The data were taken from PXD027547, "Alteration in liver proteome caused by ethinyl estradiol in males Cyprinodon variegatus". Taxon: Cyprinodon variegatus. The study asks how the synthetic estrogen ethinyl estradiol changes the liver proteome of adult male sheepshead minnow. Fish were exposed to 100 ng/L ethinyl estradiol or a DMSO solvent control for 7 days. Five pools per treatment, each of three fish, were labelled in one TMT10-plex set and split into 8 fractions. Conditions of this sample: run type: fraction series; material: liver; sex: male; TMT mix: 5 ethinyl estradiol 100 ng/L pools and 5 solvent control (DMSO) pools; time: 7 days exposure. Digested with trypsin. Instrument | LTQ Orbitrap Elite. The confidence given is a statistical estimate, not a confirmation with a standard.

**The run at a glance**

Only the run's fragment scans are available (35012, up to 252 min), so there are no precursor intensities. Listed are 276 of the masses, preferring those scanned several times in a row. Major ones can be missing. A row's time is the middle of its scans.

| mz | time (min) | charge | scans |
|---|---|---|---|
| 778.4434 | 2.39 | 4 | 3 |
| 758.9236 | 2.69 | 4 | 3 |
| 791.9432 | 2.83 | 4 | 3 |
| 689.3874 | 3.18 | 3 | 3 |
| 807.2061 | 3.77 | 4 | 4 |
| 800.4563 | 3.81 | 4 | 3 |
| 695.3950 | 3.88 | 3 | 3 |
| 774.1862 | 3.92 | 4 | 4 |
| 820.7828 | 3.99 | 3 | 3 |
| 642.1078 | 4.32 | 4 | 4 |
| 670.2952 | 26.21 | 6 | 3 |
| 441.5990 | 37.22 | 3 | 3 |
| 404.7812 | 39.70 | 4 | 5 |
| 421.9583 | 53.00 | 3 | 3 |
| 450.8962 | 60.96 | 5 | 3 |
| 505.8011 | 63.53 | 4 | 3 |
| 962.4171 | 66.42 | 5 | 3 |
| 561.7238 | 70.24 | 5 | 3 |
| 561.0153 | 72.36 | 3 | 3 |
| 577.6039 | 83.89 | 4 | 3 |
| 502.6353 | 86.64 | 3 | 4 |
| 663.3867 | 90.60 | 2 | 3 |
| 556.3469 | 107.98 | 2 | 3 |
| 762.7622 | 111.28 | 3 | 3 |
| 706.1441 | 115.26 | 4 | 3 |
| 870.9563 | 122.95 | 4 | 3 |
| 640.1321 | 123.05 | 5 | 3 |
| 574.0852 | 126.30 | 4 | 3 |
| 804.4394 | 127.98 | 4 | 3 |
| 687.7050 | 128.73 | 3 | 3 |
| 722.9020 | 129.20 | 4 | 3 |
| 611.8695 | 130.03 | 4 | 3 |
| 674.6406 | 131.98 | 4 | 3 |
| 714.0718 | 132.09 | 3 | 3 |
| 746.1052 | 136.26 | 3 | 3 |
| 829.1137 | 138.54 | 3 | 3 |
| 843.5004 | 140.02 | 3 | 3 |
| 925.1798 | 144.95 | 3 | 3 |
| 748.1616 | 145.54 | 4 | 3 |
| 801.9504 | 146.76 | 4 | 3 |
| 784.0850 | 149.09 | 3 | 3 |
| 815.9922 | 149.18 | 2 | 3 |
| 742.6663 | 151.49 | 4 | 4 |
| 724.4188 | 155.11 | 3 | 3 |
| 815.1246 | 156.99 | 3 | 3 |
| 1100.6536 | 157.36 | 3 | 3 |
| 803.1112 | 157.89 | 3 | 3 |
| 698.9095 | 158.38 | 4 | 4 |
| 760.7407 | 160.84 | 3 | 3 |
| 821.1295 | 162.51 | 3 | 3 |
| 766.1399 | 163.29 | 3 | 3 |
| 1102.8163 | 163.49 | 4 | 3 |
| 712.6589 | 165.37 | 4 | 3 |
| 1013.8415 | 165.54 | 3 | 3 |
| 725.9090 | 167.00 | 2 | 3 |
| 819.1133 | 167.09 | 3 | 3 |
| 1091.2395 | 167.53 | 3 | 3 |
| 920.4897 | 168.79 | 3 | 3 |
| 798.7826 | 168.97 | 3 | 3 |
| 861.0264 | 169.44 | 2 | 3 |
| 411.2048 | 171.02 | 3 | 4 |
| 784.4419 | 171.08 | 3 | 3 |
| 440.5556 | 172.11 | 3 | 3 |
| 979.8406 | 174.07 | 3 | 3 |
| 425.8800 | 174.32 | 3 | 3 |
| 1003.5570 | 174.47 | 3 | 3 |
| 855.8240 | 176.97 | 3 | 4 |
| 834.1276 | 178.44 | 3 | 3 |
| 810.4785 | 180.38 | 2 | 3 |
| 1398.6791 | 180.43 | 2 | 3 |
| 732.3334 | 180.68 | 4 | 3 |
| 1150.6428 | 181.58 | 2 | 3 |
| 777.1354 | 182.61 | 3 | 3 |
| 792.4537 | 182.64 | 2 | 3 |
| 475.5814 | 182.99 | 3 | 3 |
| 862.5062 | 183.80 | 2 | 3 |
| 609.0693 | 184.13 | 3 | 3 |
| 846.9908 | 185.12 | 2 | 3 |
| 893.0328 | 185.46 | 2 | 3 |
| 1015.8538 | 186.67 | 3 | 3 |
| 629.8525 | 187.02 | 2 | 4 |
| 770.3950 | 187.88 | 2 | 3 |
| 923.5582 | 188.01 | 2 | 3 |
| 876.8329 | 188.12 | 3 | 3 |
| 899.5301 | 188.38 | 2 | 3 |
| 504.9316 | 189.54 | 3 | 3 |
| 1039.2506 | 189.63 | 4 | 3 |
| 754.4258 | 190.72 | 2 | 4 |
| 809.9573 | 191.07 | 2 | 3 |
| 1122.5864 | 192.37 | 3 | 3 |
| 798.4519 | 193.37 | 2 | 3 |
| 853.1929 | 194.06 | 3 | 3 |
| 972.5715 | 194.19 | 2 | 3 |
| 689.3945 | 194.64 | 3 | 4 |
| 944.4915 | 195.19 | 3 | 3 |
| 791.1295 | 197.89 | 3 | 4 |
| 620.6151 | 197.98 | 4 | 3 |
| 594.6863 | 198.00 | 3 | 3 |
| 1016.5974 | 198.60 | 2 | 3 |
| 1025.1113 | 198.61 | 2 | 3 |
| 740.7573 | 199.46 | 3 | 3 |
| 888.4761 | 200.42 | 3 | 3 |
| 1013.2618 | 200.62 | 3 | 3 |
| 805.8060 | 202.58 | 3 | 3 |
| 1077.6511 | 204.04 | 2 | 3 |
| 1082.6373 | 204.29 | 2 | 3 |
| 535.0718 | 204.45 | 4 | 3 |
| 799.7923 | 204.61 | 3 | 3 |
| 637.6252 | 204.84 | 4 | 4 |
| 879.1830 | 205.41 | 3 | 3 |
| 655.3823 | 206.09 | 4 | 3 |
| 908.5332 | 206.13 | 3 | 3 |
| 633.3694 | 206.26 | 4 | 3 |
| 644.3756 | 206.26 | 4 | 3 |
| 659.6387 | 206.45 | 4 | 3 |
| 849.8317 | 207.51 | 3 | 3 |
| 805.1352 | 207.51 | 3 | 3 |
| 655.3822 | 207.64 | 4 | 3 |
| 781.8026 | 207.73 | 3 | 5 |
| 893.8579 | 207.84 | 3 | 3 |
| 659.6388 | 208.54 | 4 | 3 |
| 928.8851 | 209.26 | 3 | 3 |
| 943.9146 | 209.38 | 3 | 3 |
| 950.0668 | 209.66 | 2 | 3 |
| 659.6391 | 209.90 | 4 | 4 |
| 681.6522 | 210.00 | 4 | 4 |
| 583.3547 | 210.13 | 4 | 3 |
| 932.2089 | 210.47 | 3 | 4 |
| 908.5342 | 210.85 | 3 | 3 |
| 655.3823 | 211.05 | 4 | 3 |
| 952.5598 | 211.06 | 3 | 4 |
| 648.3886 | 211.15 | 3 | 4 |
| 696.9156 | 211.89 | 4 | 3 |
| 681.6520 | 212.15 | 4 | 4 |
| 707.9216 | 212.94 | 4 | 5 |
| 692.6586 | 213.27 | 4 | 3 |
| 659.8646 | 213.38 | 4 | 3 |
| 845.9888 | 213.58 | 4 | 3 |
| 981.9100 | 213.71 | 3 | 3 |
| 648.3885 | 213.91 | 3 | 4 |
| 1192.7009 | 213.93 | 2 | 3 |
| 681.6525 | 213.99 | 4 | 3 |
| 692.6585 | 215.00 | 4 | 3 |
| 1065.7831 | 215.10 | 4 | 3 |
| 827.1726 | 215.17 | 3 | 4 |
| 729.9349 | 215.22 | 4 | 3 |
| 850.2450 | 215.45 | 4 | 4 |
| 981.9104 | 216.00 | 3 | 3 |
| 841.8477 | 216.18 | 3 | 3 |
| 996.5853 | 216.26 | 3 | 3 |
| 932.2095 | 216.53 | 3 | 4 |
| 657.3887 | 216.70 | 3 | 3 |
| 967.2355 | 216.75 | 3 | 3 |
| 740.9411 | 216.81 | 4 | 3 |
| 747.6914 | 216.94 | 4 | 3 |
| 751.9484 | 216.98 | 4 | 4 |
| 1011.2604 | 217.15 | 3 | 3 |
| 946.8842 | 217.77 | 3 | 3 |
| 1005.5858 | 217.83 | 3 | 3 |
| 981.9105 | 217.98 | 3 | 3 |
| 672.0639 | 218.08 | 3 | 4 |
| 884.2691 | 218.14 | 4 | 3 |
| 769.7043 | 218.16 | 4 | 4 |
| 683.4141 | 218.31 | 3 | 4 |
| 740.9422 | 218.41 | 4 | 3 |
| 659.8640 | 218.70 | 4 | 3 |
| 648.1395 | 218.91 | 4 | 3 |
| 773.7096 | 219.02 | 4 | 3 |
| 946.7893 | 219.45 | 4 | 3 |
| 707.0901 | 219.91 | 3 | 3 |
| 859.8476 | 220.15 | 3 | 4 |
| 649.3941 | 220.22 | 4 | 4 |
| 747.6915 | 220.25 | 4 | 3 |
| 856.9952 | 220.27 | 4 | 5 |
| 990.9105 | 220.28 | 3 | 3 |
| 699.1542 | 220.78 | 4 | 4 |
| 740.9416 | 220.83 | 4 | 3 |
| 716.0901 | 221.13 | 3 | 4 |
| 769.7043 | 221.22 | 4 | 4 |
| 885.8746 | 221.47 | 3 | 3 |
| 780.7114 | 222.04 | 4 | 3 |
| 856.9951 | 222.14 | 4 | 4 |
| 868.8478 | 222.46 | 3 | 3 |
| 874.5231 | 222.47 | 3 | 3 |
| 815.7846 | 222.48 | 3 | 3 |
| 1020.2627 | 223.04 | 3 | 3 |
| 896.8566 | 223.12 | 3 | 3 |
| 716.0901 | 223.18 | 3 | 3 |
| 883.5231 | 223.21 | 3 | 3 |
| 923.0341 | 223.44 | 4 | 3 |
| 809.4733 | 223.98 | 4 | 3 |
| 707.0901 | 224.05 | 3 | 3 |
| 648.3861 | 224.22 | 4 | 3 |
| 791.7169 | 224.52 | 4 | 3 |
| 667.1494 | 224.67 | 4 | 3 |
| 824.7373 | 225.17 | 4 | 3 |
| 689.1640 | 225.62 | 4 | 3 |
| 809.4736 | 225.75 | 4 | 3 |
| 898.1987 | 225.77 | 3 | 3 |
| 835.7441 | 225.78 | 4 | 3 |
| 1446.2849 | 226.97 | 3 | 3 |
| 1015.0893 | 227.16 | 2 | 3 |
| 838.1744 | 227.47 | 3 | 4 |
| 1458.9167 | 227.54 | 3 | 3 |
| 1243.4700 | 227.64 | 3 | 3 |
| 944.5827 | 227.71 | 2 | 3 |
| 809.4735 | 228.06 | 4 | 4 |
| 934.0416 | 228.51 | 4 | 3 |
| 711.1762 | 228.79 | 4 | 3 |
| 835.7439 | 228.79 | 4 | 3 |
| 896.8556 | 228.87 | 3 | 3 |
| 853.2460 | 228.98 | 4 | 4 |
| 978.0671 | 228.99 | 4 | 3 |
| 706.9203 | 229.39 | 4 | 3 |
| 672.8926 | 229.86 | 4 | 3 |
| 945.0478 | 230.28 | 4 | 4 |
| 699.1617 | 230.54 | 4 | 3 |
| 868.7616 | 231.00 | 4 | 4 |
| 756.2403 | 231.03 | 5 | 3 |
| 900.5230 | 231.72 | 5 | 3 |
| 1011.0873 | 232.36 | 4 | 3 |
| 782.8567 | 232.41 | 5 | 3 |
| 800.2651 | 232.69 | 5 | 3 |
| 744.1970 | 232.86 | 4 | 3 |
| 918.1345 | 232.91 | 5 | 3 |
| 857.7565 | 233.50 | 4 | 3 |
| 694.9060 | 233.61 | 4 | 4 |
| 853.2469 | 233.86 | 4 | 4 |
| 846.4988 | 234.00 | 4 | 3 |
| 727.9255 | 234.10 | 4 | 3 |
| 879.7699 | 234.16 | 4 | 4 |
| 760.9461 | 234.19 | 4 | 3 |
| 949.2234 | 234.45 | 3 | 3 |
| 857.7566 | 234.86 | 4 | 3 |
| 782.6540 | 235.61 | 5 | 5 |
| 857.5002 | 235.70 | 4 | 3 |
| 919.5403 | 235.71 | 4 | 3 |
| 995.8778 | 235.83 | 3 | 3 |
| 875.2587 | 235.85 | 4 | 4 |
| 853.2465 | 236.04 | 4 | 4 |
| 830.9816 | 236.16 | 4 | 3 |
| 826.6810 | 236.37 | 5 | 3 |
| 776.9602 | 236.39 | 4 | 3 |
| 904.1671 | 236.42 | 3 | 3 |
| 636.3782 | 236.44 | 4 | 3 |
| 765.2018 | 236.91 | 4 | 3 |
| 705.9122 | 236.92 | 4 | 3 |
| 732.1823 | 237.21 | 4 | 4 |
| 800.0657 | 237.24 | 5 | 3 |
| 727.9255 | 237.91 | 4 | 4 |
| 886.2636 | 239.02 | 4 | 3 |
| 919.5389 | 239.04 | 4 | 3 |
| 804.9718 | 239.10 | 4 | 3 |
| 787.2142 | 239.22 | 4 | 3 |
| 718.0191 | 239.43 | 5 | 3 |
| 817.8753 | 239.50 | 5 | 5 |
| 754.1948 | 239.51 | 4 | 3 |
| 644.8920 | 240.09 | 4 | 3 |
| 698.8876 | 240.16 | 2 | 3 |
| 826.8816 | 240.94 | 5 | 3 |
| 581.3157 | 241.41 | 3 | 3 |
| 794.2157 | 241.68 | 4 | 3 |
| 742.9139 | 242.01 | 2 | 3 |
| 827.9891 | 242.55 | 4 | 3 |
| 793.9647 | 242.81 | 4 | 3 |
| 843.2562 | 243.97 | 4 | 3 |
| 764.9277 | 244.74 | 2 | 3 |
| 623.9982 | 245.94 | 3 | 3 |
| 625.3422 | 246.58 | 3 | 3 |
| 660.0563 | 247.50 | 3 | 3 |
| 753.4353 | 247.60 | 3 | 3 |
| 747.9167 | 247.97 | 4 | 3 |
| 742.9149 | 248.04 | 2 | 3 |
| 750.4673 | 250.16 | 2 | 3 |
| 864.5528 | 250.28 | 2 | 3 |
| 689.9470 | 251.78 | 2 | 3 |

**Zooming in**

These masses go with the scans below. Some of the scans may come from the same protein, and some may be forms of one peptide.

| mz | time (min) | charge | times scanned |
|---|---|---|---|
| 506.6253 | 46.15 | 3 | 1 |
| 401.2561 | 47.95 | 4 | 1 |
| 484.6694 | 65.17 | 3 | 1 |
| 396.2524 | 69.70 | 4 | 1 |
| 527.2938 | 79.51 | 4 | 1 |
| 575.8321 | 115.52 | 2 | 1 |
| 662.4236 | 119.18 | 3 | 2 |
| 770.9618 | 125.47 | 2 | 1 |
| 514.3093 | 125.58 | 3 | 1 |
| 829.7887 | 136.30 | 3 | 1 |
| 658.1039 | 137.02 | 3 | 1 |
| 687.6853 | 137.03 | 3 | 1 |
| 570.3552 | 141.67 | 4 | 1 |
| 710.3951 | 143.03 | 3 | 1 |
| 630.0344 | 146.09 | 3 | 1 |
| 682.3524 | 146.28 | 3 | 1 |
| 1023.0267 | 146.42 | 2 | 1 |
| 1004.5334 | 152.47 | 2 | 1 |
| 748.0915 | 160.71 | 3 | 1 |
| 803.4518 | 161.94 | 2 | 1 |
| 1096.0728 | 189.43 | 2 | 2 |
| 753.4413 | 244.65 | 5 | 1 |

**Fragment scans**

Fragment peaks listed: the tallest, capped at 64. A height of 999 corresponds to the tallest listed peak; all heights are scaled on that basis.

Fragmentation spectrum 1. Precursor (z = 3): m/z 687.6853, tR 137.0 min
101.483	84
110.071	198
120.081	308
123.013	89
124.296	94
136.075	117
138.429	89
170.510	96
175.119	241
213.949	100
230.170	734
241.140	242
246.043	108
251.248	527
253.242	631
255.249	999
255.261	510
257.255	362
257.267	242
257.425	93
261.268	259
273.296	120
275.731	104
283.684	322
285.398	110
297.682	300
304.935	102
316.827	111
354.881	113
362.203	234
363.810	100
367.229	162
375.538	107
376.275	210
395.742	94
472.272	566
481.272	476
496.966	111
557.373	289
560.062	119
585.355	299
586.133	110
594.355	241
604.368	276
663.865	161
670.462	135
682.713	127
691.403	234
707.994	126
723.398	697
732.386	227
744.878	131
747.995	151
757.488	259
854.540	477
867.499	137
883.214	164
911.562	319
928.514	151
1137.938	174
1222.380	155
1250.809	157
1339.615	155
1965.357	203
What each peak is:
* 376.275 = y1
* 604.368 = y3
* 691.403 = y4
* 472.272 = b2
* 585.355 = b3
* 732.386 = b4
* 120.081 = imm. F
* 230.170 = cleaved tag
Candidate sequences:
#1 [+229.1629]-NQLM[+15.9949]FPC[+57.0215]SFSPMK[+229.1629] 90%
Source protein: Nipsnap homolog 3A (C. elegans) (A0A3Q2DSA3)
Likely co-fragmented peptide: [+229.1629]-HNLEISGGLGPSLGLVLR, charge 3, m/z 687.74; its peaks: y1 175.119, b2 481.272, y5 557.373, b3 594.355, y6 670.462, b4 723.398, y7 757.488, y8 854.540, y9 911.562

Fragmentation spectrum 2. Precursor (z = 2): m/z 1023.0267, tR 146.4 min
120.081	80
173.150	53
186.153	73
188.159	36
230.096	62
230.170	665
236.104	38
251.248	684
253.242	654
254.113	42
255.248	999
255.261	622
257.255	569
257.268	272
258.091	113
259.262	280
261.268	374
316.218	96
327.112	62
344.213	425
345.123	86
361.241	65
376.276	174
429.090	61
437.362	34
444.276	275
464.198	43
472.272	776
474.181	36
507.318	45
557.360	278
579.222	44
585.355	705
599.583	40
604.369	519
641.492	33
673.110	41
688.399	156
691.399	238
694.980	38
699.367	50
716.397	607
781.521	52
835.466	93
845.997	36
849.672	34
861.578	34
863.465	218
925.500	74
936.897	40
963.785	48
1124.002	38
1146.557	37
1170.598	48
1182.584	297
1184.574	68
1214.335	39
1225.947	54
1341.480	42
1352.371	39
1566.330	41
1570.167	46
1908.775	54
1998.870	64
Compared with scan 1, this peptide measures about 16.00 Da lighter. The peaks in common include that scan's b2, b3, y1, y3 and y4. Moved by the same mass: that scan's b4 to 716.397.
What each peak is:
* 376.276 = y1
* 507.318 = y2
* 604.369 = y3
* 691.399 = y4
* 925.500 = y6
* 1182.584 = y8
* 344.213 = b1
* 472.272 = b2
* 585.355 = b3
* 716.397 = b4
* 863.465 = b5
* 699.367 = b4-NH3
* 316.218 = a1
* 444.276 = a2
* 557.360 = a3
* 688.399 = a4
* 835.466 = a5
* 230.096 = int(PC[+57.0215]-CO)
* 258.091 = int(PC[+57.0215])
* 327.112 = int(PC[+57.0215]S-H2O)
* 345.123 = int(PC[+57.0215]S)
* 579.222 = int(PC[+57.0215]SFS)
* 120.081 = imm. F
* 230.170 = cleaved tag
Candidate sequences:
#1 [+229.1629]-NQLMFPC[+57.0215]SFSPMK[+229.1629] 99%
Source protein: Nipsnap homolog 3A (C. elegans) (A0A3Q2DSA3)

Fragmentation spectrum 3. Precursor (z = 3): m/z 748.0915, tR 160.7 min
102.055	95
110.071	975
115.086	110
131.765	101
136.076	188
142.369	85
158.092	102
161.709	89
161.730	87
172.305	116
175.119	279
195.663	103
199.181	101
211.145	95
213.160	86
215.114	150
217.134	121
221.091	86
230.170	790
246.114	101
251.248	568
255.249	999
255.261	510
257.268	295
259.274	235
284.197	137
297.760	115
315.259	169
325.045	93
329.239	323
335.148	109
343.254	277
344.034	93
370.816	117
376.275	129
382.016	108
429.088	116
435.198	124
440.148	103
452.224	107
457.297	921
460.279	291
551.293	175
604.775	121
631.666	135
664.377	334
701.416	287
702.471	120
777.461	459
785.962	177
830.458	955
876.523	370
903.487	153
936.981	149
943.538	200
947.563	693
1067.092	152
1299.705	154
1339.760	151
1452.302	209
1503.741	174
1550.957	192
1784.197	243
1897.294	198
What each peak is:
* 175.119 = y1
* 452.224 = y4
* 551.293 = y5
* 664.377 = y6
* 777.461 = y7
* 876.523 = y8
* 947.563 = y9
* 1299.705 = y12
* 343.254 = b1
* 457.297 = b2
* 701.416 = b4
* 830.458 = b5
* 943.538 = b6
* 158.092 = y1-NH3
* 215.114 = y2-NH3
* 435.198 = y4-NH3
* 315.259 = a1
* 213.160 = int(VL)
* 221.091 = int(GY)
* 284.197 = int(AVL)
* 102.055 = imm. E
* 110.071 = imm. H
* 136.076 = imm. Y
* 230.170 = cleaved tag
Candidate sequences:
#1 [+229.1629]-INPFELTNHAVLLVGYGR 99%
Source protein: Dipeptidyl peptidase 1 (A0A3Q2G0X3)

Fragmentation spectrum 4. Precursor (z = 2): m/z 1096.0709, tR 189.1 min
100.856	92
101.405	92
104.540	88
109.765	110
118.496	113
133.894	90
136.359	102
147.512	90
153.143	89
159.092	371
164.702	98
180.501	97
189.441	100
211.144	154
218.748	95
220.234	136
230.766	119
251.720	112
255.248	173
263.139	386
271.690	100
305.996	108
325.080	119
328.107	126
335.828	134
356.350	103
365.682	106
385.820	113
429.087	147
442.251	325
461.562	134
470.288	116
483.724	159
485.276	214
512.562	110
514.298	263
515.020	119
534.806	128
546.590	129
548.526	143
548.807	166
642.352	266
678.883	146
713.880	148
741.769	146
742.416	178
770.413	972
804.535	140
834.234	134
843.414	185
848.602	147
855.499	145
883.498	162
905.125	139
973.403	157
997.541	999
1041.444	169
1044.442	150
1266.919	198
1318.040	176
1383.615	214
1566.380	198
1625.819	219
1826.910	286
What each peak is:
* 263.139 = y2
* 514.298 = b2
* 642.352 = b3
* 770.413 = b4
* 883.498 = b5
* 997.541 = b6
* 548.807 = b7(2+)
* 742.416 = a4
* 855.499 = a5
* 159.092 = imm. W
Candidate sequences:
#1 [+229.1629]-FHQQINVYPLWLC[+57.0215]PF 99%
Source protein: Delta(24)-sterol reductase (A0A3Q2E8B8)

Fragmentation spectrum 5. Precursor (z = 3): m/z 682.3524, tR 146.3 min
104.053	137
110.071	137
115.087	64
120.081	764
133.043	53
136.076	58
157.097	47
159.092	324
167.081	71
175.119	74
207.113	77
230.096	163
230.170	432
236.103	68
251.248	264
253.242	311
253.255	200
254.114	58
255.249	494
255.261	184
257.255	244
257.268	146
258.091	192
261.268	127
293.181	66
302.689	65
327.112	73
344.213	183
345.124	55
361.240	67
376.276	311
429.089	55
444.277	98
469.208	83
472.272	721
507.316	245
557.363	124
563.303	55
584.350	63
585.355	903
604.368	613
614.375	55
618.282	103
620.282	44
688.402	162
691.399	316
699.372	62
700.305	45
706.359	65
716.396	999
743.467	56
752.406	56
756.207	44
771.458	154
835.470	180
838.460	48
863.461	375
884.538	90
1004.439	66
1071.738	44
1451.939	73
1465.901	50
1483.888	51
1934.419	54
The same neutral mass as scan 2, in a different charge state and at about the same time. The peaks in common include that scan's b2, b3, b4, b5, y1, y2, y3 and y4.
What each peak is:
* 376.276 = y1
* 507.316 = y2
* 604.368 = y3
* 302.689 = y3(2+)
* 691.399 = y4
* 344.213 = b1
* 472.272 = b2
* 585.355 = b3
* 716.396 = b4
* 863.461 = b5
* 699.372 = b4-NH3
* 444.277 = a2
* 557.363 = a3
* 688.402 = a4
* 835.470 = a5
* 230.096 = int(PC[+57.0215]-CO)
* 258.091 = int(PC[+57.0215])
* 327.112 = int(PC[+57.0215]S-H2O)
* 345.124 = int(PC[+57.0215]S)
* 104.053 = imm. M
* 120.081 = imm. F
* 133.043 = imm. C(cam)
* 230.170 = cleaved tag
Candidate sequences:
#1 [+229.1629]-NQLMFPC[+57.0215]SFSPMK[+229.1629] 99%
Source protein: Nipsnap homolog 3A (C. elegans) (A0A3Q2DSA3)

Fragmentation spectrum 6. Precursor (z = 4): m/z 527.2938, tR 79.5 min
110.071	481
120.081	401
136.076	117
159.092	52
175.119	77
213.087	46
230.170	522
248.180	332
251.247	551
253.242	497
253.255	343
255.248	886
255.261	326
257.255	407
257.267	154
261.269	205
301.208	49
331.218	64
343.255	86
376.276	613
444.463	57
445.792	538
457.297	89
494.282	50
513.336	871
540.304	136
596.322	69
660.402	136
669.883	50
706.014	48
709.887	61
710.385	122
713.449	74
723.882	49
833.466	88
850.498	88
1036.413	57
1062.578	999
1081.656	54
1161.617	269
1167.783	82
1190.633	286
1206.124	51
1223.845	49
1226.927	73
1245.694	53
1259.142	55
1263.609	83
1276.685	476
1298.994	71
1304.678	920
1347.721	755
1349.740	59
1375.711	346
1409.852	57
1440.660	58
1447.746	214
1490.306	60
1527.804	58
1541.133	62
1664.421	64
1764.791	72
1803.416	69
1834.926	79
What each peak is:
* 376.276 = y1
* 513.336 = y2
* 660.402 = y3
* 331.218 = b1
* 494.282 = b2
* 850.498 = b5
* 1062.578 = b7
* 1190.633 = b8
* 1304.678 = b9
* 1375.711 = b10
* 723.882 = b11(2+)
* 833.466 = b5-NH3
* 1276.685 = a9
* 1347.721 = a10
* 110.071 = imm. H
* 120.081 = imm. F
* 136.076 = imm. Y
* 230.170 = cleaved tag
Candidate sequences:
#1 [+229.1629]-TYSIRPDQNAAFHK[+229.1629] 99%
Source protein: Nipsnap homolog 3A (C. elegans) (A0A3Q2DSA3)

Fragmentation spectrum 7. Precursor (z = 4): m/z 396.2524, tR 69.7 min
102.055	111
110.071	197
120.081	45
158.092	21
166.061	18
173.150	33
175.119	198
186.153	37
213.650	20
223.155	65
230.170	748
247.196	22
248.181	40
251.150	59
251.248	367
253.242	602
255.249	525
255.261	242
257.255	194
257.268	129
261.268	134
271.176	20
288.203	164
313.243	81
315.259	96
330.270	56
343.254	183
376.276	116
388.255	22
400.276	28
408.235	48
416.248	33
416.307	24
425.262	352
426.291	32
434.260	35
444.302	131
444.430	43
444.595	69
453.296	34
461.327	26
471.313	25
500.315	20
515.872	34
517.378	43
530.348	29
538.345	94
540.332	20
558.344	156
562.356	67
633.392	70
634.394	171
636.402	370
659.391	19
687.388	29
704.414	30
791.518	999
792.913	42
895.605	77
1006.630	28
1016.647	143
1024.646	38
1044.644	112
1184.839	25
What each peak is:
* 175.119 = y1
* 288.203 = y2
* 425.262 = y3
* 538.345 = y4
* 895.605 = y5
* 1024.646 = y6
* 343.254 = b1
* 444.302 = b2
* 558.344 = b3
* 687.388 = b4
* 1044.644 = b5
* 158.092 = y1-NH3
* 271.176 = y2-NH3
* 408.235 = y3-NH3
* 1006.630 = y6-H2O
* 426.291 = b2-H2O
* 540.332 = b3-H2O
* 315.259 = a1
* 416.307 = a2
* 530.348 = a3
* 659.391 = a4
* 1016.647 = a5
* 102.055 = imm. E
* 110.071 = imm. H
* 230.170 = cleaved tag
Candidate sequences:
#1 [+229.1629]-LTNEK[+229.1629]IHLR 99%
Source protein: Nipsnap homolog 3A (C. elegans) (A0A3Q2DSA3)

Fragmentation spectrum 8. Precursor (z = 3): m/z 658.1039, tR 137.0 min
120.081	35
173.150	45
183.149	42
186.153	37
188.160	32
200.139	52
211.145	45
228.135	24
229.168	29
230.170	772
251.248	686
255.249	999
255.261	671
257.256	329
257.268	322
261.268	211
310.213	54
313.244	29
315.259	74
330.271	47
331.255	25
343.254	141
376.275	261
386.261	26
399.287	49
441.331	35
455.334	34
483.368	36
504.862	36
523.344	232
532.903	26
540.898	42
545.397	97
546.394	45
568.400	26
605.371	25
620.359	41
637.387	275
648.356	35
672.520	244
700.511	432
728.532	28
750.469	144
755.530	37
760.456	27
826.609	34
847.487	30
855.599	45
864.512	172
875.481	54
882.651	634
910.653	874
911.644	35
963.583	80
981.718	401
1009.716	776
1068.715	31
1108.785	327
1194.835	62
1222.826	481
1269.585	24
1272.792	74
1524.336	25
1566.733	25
What each peak is:
* 376.275 = y1
* 523.344 = y2
* 637.387 = y3
* 750.469 = y4
* 864.512 = y5
* 963.583 = y6
* 1272.792 = y9
* 343.254 = b1
* 700.511 = b2
* 399.287 = b3(2+)
* 910.653 = b4
* 1009.716 = b5
* 1108.785 = b6
* 1222.826 = b7
* 620.359 = y3-NH3
* 847.487 = y5-NH3
* 315.259 = a1
* 672.520 = a2
* 882.651 = a4
* 981.718 = a5
* 1194.835 = a7
* 183.149 = int(PL-CO)
* 200.139 = int(NL-CO)
* 211.145 = int(PL)
* 228.135 = int(NL)
* 310.213 = int(PLV)
* 568.400 = int(K[+229.1629]PL)
* 120.081 = imm. F
* 230.170 = cleaved tag
Candidate sequences:
#1 [+229.1629]-LK[+229.1629]PLVVNLNFK[+229.1629] 99%
Source protein: Acid ceramidase (A0A3Q2FQP6)

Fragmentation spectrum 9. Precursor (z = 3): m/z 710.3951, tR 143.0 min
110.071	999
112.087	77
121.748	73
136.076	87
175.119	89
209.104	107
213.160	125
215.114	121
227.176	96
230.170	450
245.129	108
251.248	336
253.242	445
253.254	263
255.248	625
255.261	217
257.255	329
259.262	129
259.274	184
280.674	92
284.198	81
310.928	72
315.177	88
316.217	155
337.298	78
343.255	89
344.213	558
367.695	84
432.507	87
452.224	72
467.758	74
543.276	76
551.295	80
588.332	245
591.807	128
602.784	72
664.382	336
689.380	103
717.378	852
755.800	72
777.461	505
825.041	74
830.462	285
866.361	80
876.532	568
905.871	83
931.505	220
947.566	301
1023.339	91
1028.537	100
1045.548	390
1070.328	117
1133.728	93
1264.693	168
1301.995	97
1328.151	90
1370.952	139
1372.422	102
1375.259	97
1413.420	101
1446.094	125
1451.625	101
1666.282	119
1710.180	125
Compared with scan 3, the neutral mass is about 113.09 Da lighter. Recurring here: that scan's y1, y4, y5, y6, y7, y8 and y9. Moved by the same mass: scan 3's b2 to 344.213 (b1 here), b4 to 588.332 (b3 here), b5 to 717.378 (b4 here), b6 to 830.462 (b5 here).
What each peak is:
* 175.119 = y1
* 452.224 = y4
* 551.295 = y5
* 664.382 = y6
* 777.461 = y7
* 876.532 = y8
* 947.566 = y9
* 344.213 = b1
* 588.332 = b3
* 717.378 = b4
* 830.462 = b5
* 931.505 = b6
* 1045.548 = b7
* 591.807 = b8(2+)
* 215.114 = y2-NH3
* 1028.537 = b7-NH3
* 316.217 = a1
* 689.380 = a4
* 209.104 = int(HA)
* 213.160 = int(VL)
* 227.176 = int(LL)
* 245.129 = int(PF)
* 284.198 = int(AVL)
* 110.071 = imm. H
* 112.087 = imm. R-NH3
* 136.076 = imm. Y
* 230.170 = cleaved tag
Candidate sequences:
#1 [+229.1629]-NPFELTNHAVLLVGYGR 99%
Source protein: Dipeptidyl peptidase 1 (A0A3Q2G0X3)

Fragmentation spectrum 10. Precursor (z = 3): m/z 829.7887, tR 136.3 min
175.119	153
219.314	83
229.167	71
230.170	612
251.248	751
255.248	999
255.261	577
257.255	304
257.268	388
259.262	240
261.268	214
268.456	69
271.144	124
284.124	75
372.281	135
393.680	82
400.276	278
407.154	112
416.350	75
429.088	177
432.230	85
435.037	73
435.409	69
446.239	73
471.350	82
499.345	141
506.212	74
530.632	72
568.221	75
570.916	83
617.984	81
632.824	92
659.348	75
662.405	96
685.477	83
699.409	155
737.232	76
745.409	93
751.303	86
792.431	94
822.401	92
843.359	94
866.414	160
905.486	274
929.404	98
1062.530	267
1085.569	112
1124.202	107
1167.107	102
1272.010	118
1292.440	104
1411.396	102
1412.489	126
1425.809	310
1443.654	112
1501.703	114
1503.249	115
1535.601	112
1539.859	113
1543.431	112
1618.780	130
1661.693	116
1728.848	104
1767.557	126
What each peak is:
* 175.119 = y1
* 446.239 = y4
* 866.414 = y7
* 1062.530 = y9
* 400.276 = b2
* 499.345 = b3
* 662.405 = b4
* 905.486 = b6
* 1425.809 = b8
* 372.281 = a2
* 471.350 = a3
* 230.170 = cleaved tag
Candidate sequences:
#1 [+229.1629]-GLVYQDYK[+229.1629]PVFWSPSSR 99%
Source protein: Isoleucine--tRNA ligase, mitochondrial (A0A3Q2FL69)

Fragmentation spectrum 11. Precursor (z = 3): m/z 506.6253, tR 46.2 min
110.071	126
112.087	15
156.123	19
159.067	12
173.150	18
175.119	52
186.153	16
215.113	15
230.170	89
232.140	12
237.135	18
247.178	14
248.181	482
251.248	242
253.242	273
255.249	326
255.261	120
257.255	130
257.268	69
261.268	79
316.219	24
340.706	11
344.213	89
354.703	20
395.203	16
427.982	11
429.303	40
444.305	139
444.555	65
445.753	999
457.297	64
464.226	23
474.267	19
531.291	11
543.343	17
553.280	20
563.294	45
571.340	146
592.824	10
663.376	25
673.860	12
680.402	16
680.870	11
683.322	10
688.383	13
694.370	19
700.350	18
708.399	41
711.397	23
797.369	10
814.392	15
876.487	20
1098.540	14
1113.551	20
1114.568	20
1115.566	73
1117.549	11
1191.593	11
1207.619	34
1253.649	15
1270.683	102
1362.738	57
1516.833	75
What each peak is:
* 175.119 = y1
* 474.267 = y9(2+)
* 531.291 = y10(2+)
* 344.213 = b1
* 457.297 = b2
* 571.340 = b3
* 316.219 = a1
* 429.303 = a2
* 543.343 = a3
* 112.087 = imm. R-NH3
* 230.170 = cleaved tag
Candidate sequences:
#1 [+229.1629]-NINGVSFVSPVR 90%
Source protein: Dipeptidyl peptidase 1 (A0A3Q2G0X3)

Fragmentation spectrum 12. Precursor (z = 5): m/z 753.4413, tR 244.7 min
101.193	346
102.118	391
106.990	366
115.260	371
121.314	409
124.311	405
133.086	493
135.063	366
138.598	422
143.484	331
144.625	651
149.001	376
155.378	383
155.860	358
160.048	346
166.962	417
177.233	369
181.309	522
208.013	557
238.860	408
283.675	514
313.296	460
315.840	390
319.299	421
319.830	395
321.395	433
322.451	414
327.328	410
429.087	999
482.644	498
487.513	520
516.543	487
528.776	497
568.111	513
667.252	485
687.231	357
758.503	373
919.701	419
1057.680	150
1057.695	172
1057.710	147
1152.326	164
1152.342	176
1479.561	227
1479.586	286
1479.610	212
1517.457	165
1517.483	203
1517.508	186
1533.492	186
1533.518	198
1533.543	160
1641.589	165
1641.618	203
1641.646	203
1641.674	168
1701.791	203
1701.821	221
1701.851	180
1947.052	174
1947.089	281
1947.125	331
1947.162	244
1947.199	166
What each peak is: -
Candidate sequences: unidentified

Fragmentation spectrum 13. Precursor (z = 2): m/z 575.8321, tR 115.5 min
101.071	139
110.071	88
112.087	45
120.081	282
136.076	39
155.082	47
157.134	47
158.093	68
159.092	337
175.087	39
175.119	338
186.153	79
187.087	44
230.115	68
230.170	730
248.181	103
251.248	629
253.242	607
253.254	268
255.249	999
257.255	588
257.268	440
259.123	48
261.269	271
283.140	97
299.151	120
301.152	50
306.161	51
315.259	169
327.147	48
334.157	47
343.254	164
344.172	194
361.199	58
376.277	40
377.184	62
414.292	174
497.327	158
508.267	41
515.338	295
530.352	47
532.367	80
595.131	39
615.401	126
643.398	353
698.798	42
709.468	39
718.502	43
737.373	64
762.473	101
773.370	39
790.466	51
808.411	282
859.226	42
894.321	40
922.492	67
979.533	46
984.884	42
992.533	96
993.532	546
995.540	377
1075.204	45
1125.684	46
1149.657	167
What each peak is:
* 175.119 = y1
* 361.199 = y2
* 508.267 = y3
* 737.373 = y5
* 808.411 = y6
* 343.254 = b1
* 414.292 = b2
* 515.338 = b3
* 643.398 = b4
* 790.466 = b5
* 158.093 = y1-NH3
* 344.172 = y2-NH3
* 497.327 = b3-H2O
* 315.259 = a1
* 615.401 = a4
* 762.473 = a5
* 283.140 = int(ATQ-H2O)
* 301.152 = int(ATQ)
* 377.184 = int(TQF)
* 101.071 = imm. Q
* 112.087 = imm. R-NH3
* 120.081 = imm. F
* 159.092 = imm. W
* 230.170 = cleaved tag
Candidate sequences:
#1 [+229.1629]-IATQFWR 99%
Source protein: Protein disulfide-isomerase A4 (A0A3Q2CL01)

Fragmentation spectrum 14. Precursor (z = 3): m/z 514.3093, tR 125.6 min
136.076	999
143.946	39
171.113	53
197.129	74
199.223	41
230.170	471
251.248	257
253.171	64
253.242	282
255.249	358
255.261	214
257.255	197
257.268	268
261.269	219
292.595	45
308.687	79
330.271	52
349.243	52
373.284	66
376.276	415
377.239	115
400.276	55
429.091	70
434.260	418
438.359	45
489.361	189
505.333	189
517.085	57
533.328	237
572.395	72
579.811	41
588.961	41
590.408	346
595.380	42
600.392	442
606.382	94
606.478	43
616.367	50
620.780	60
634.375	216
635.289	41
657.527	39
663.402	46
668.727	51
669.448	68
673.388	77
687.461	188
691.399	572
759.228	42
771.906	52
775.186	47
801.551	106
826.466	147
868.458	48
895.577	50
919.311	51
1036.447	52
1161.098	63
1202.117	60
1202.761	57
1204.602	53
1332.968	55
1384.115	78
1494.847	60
What each peak is:
* 376.276 = y1
* 489.361 = y2
* 590.408 = y3
* 687.461 = y4
* 377.239 = b1
* 434.260 = b2
* 533.328 = b3
* 634.375 = b4
* 691.399 = b5
* 572.395 = y3-H2O
* 669.448 = y4-H2O
* 616.367 = b4-H2O
* 673.388 = b5-H2O
* 349.243 = a1
* 505.333 = a3
* 606.382 = a4
* 663.402 = a5
* 136.076 = imm. Y
* 230.170 = cleaved tag
Candidate sequences:
#1 [+229.1629]-FGVTGYPTLK[+229.1629] 99%
Source protein: Protein disulfide-isomerase A4 (A0A3Q2CL01)

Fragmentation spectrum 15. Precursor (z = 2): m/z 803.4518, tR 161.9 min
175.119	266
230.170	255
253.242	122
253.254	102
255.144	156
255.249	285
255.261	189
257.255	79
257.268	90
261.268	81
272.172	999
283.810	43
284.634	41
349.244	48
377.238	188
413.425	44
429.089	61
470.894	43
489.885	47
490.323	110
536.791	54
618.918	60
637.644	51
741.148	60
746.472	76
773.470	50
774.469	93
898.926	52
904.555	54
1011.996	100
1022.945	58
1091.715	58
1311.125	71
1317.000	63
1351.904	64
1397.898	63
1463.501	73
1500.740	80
What each peak is:
* 175.119 = y1
* 272.172 = y2
* 377.238 = b1
* 490.323 = b2
* 774.469 = b5
* 255.144 = y2-NH3
* 349.244 = a1
* 746.472 = a5
* 230.170 = cleaved tag
Candidate sequences:
#1 [+229.1629]-FLLGNLQGFDPR 85%
Source protein: Isoleucine--tRNA ligase, mitochondrial (A0A3Q2FL69)

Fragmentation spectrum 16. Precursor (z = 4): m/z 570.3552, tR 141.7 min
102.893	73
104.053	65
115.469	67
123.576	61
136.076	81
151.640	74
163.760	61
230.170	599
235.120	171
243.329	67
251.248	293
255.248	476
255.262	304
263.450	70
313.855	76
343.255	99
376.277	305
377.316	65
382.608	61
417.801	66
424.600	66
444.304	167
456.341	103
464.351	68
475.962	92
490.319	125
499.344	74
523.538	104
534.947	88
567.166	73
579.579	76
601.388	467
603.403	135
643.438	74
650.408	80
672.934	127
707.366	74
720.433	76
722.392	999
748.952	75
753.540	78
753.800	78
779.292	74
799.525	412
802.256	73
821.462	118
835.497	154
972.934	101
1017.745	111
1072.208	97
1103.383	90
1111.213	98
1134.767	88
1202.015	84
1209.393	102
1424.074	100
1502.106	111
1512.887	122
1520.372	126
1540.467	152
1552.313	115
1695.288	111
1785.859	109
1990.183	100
What each peak is:
* 376.277 = y1
* 490.319 = y2
* 603.403 = y3
* 799.525 = y5
* 672.934 = y8(2+)
* 444.304 = b2
* 722.392 = b4
* 821.462 = b5
* 136.076 = imm. Y
* 230.170 = cleaved tag
Candidate sequences:
#1 [+229.1629]-TLYDVLSTK[+229.1629]PVLNK[+229.1629] 98%
Source protein: Acid ceramidase (A0A3Q2FQP6)

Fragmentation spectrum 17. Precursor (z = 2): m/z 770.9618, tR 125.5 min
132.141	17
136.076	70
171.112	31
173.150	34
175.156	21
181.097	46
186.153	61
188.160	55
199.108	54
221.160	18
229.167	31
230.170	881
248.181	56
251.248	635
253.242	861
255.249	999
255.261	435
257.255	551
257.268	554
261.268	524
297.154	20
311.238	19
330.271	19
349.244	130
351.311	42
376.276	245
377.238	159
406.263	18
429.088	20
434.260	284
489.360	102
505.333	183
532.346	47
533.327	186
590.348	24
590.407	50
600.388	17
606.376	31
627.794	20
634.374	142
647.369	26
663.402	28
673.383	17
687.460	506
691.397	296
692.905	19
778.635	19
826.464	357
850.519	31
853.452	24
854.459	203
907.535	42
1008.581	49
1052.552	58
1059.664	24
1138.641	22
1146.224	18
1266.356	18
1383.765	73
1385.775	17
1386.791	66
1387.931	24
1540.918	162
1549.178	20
Same neutral mass as scan 14, at another charge and at about the same time. The peaks in common include that scan's b2, b3, b4, b5, y1, y2, y3 and y4.
What each peak is:
* 376.276 = y1
* 489.360 = y2
* 590.407 = y3
* 687.460 = y4
* 850.519 = y5
* 377.238 = b1
* 434.260 = b2
* 533.327 = b3
* 634.374 = b4
* 691.397 = b5
* 854.459 = b6
* 1052.552 = b8
* 673.383 = b5-H2O
* 349.244 = a1
* 406.263 = a2
* 505.333 = a3
* 606.376 = a4
* 663.402 = a5
* 826.464 = a6
* 1540.918 = prec
* 136.076 = imm. Y
* 230.170 = cleaved tag
Candidate sequences:
#1 [+229.1629]-FGVTGYPTLK[+229.1629] 99%
Source protein: Protein disulfide-isomerase A4 (A0A3Q2CL01)

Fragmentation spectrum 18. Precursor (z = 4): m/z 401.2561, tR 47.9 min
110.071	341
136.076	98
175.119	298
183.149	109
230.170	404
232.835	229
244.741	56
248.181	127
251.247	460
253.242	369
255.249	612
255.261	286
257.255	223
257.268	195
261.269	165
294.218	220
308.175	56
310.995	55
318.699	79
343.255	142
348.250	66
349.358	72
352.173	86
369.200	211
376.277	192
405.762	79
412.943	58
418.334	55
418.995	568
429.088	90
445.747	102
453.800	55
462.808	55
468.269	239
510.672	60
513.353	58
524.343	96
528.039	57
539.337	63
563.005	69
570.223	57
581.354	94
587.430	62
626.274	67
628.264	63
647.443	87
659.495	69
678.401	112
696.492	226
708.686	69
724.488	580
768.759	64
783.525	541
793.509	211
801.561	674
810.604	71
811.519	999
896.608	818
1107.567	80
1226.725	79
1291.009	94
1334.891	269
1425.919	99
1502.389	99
What each peak is:
* 175.119 = y1
* 369.200 = y3
* 468.269 = y4
* 581.354 = y5
* 678.401 = y6
* 587.430 = b1
* 294.218 = b1(2+)
* 724.488 = b2
* 811.519 = b3
* 462.808 = b4(2+)
* 352.173 = y3-NH3
* 793.509 = b3-H2O
* 453.800 = b4-H2O(2+)
* 696.492 = a2
* 783.525 = a3
* 110.071 = imm. H
* 230.170 = cleaved tag
Candidate sequences:
#1 [+229.1629]-K[+229.1629]HSIPLVGHR 99%
Source protein: Protein disulfide-isomerase A4 (A0A3Q2CL01)

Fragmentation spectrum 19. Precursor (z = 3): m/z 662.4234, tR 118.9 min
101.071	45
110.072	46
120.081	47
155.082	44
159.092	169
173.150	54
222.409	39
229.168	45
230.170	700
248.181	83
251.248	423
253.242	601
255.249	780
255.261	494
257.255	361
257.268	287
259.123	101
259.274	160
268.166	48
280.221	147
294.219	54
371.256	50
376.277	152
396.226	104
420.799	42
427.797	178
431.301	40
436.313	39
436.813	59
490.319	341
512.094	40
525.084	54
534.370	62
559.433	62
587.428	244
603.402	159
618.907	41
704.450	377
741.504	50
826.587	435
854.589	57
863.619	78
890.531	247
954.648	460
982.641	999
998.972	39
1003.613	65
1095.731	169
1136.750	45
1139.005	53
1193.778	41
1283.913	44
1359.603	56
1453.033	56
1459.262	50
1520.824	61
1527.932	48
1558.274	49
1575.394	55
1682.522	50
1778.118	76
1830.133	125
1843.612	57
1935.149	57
What each peak is:
* 376.277 = y1
* 490.319 = y2
* 603.402 = y3
* 704.450 = y4
* 890.531 = y5
* 1003.613 = y6
* 587.428 = b1
* 294.219 = b1(2+)
* 741.504 = b3
* 371.256 = b3(2+)
* 854.589 = b4
* 427.797 = b4(2+)
* 982.641 = b5
* 1095.731 = b6
* 559.433 = a1
* 826.587 = a4
* 954.648 = a5
* 268.166 = int(PGL)
* 396.226 = int(PGLQ)
* 101.071 = imm. Q
* 159.092 = imm. W
* 230.170 = cleaved tag
Candidate sequences:
#1 [+229.1629]-K[+229.1629]PGLQIWTINK[+229.1629] 99%
Source protein: Villin-like (A0A3Q2DU36)

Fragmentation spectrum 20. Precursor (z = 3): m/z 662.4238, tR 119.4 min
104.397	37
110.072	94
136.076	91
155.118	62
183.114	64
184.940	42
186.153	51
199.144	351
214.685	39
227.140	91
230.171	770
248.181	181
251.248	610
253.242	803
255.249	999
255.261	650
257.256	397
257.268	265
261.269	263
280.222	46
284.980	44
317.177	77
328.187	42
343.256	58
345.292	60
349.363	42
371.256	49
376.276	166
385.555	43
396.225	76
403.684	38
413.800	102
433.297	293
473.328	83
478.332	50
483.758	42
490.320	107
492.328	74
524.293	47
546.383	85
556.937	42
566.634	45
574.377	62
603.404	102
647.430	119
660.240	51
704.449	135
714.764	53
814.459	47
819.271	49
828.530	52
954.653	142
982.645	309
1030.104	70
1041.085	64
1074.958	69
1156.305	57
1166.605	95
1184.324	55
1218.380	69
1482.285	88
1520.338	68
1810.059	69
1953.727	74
Same precursor as scan 19 and at about the same time. Shared peaks include that scan's b3(2+), b5, y1, y2, y3 and y4.
What each peak is:
* 376.276 = y1
* 490.320 = y2
* 603.404 = y3
* 704.449 = y4
* 371.256 = b3(2+)
* 982.645 = b5
* 954.653 = a5
* 230.171 = cleaved tag
Candidate sequences:
#1 [+229.1629]-K[+229.1629]PGLQIWTINK[+229.1629] 90%
Source protein: Villin-like (A0A3Q2DU36)

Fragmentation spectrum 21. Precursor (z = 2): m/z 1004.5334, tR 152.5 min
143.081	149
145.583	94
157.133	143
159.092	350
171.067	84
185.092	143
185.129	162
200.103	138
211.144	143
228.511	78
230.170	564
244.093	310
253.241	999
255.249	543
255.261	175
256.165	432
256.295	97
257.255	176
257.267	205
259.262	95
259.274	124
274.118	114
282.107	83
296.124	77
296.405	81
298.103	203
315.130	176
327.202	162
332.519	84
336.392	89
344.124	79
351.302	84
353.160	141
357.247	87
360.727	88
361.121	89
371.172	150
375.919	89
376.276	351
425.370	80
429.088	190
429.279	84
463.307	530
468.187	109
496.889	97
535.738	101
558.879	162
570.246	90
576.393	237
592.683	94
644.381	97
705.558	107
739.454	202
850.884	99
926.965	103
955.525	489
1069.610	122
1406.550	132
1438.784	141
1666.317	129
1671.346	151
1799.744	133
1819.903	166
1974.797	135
What each peak is:
* 376.276 = y1
* 463.307 = y2
* 576.393 = y3
* 739.454 = y4
* 955.525 = y6
* 1438.784 = y10
* 143.081 = b2
* 256.165 = b3
* 327.202 = b4
* 315.130 = int(AQD)
* 353.160 = int(PSW-H2O)
* 371.172 = int(PSW)
* 159.092 = imm. W
* 230.170 = cleaved tag
Candidate sequences:
#1 AALAQDPSWISEYISK[+229.1629] 99%
Source protein: Nipsnap homolog 3A (C. elegans) (A0A3Q2DSA3)

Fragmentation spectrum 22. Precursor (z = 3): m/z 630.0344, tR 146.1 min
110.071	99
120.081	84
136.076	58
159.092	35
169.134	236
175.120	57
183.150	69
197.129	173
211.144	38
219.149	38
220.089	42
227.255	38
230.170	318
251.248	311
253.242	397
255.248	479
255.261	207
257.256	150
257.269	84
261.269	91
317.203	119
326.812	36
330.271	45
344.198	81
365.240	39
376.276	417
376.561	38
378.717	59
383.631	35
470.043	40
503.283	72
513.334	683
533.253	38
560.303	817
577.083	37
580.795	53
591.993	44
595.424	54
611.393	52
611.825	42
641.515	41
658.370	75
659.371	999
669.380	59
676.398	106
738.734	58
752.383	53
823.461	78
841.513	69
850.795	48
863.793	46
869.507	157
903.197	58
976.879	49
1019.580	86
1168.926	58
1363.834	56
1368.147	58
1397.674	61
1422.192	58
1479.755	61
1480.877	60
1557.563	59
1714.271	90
What each peak is:
* 376.276 = y1
* 513.334 = y2
* 676.398 = y3
* 823.461 = y4
* 1019.580 = y6
* 317.203 = b1
* 503.283 = b2
* 560.303 = b3
* 659.371 = b4
* 869.507 = b6
* 841.513 = a6
* 169.134 = int(VP-CO)
* 183.150 = int(PI-CO)
* 197.129 = int(VP)
* 211.144 = int(PI)
* 344.198 = int(PVF)
* 110.071 = imm. H
* 120.081 = imm. F
* 136.076 = imm. Y
* 159.092 = imm. W
* 230.170 = cleaved tag
Candidate sequences:
#1 [+229.1629]-SWGVPIPVFYHK[+229.1629] 99%
Source protein: Isoleucine--tRNA ligase, mitochondrial (A0A3Q2FL69)

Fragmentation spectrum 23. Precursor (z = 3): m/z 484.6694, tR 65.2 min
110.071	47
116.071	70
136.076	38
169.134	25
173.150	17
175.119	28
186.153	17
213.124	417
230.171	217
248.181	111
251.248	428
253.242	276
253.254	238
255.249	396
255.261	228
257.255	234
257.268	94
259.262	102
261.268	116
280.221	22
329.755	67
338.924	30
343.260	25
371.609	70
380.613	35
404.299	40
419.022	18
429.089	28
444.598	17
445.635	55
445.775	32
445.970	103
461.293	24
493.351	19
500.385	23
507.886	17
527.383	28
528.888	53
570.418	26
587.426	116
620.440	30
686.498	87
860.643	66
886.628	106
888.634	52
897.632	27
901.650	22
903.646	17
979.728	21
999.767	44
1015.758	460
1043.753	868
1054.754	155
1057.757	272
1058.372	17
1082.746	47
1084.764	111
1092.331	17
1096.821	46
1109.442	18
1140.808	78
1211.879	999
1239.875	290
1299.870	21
What each peak is:
* 116.071 = y1
* 213.124 = y2
* 587.426 = b1
* 686.498 = b2
* 1043.753 = b3
* 1140.808 = b4
* 1239.875 = b5
* 620.440 = b5(2+)
* 1015.758 = a3
* 1211.879 = a5
* 230.171 = cleaved tag
Candidate sequences:
#1 [+229.1629]-K[+229.1629]VK[+229.1629]PVPP 98%
Source protein: Dipeptidyl peptidase 1 (A0A3Q2G0X3)

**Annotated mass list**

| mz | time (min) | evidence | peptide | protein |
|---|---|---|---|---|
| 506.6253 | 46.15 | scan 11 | [+229.1629]-NINGVSFVSPVR | Dipeptidyl peptidase 1 (A0A3Q2G0X3) |
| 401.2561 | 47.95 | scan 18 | [+229.1629]-K[+229.1629]HSIPLVGHR | Protein disulfide-isomerase A4 (A0A3Q2CL01) |
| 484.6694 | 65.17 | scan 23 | [+229.1629]-K[+229.1629]VK[+229.1629]PVPP | Dipeptidyl peptidase 1 (A0A3Q2G0X3) |
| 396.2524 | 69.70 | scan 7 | [+229.1629]-LTNEK[+229.1629]IHLR | Nipsnap homolog 3A (C. elegans) (A0A3Q2DSA3) |
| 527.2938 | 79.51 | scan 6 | [+229.1629]-TYSIRPDQNAAFHK[+229.1629] | Nipsnap homolog 3A (C. elegans) (A0A3Q2DSA3) |
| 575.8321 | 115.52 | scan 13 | [+229.1629]-IATQFWR | Protein disulfide-isomerase A4 (A0A3Q2CL01) |
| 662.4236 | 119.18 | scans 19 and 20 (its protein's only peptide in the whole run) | [+229.1629]-K[+229.1629]PGLQIWTINK[+229.1629] | Villin-like (A0A3Q2DU36) (rests on one peptide) |
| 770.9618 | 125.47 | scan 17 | [+229.1629]-FGVTGYPTLK[+229.1629] | Protein disulfide-isomerase A4 (A0A3Q2CL01) |
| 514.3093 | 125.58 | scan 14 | [+229.1629]-FGVTGYPTLK[+229.1629] | Protein disulfide-isomerase A4 (A0A3Q2CL01) |
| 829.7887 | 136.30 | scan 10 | [+229.1629]-GLVYQDYK[+229.1629]PVFWSPSSR | Isoleucine--tRNA ligase, mitochondrial (A0A3Q2FL69) |
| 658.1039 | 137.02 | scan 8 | [+229.1629]-LK[+229.1629]PLVVNLNFK[+229.1629] | Acid ceramidase (A0A3Q2FQP6) |
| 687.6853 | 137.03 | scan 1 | [+229.1629]-NQLM[+15.9949]FPC[+57.0215]SFSPMK[+229.1629] | Nipsnap homolog 3A (C. elegans) (A0A3Q2DSA3) |
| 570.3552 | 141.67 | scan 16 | [+229.1629]-TLYDVLSTK[+229.1629]PVLNK[+229.1629] | Acid ceramidase (A0A3Q2FQP6) |
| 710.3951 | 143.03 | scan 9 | [+229.1629]-NPFELTNHAVLLVGYGR | Dipeptidyl peptidase 1 (A0A3Q2G0X3) |
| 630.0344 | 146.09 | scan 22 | [+229.1629]-SWGVPIPVFYHK[+229.1629] | Isoleucine--tRNA ligase, mitochondrial (A0A3Q2FL69) |
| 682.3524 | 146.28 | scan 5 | [+229.1629]-NQLMFPC[+57.0215]SFSPMK[+229.1629] | Nipsnap homolog 3A (C. elegans) (A0A3Q2DSA3) |
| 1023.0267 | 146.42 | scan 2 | [+229.1629]-NQLMFPC[+57.0215]SFSPMK[+229.1629] | Nipsnap homolog 3A (C. elegans) (A0A3Q2DSA3) |
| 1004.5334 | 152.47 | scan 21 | AALAQDPSWISEYISK[+229.1629] | Nipsnap homolog 3A (C. elegans) (A0A3Q2DSA3) |
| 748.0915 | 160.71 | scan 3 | [+229.1629]-INPFELTNHAVLLVGYGR | Dipeptidyl peptidase 1 (A0A3Q2G0X3) |
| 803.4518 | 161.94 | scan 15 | [+229.1629]-FLLGNLQGFDPR | Isoleucine--tRNA ligase, mitochondrial (A0A3Q2FL69) |
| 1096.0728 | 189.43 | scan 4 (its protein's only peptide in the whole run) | [+229.1629]-FHQQINVYPLWLC[+57.0215]PF | Delta(24)-sterol reductase (A0A3Q2E8B8) (rests on one peptide) |
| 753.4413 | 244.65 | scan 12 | unlabelled | - |

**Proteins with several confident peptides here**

- Scans 1, 2, 5, 6, 7 and 21: 4 peptides of Nipsnap homolog 3A (C. elegans) (A0A3Q2DSA3). These scans cover residues 44-66, 103-118 and 238-250 of its 250 residues.
- Scans 3, 9, 11 and 23: 4 peptides of Dipeptidyl peptidase 1 (A0A3Q2G0X3). These scans cover residues 137-143, 232-243 and 389-406 of its 455 residues.
- Scans 8 and 16: 2 peptides of Acid ceramidase (A0A3Q2FQP6). These scans cover residues 123-133 and 292-305 of its 334 residues.
- Scans 10, 15 and 22: 3 peptides of Isoleucine--tRNA ligase, mitochondrial (A0A3Q2FL69). These scans cover residues 232-248, 524-535 and 755-766 of its 1036 residues.
- Scans 13, 14, 17 and 18: 3 peptides of Protein disulfide-isomerase A4 (A0A3Q2CL01). These scans cover residues 239-248, 383-392 and 421-427 of its 636 residues.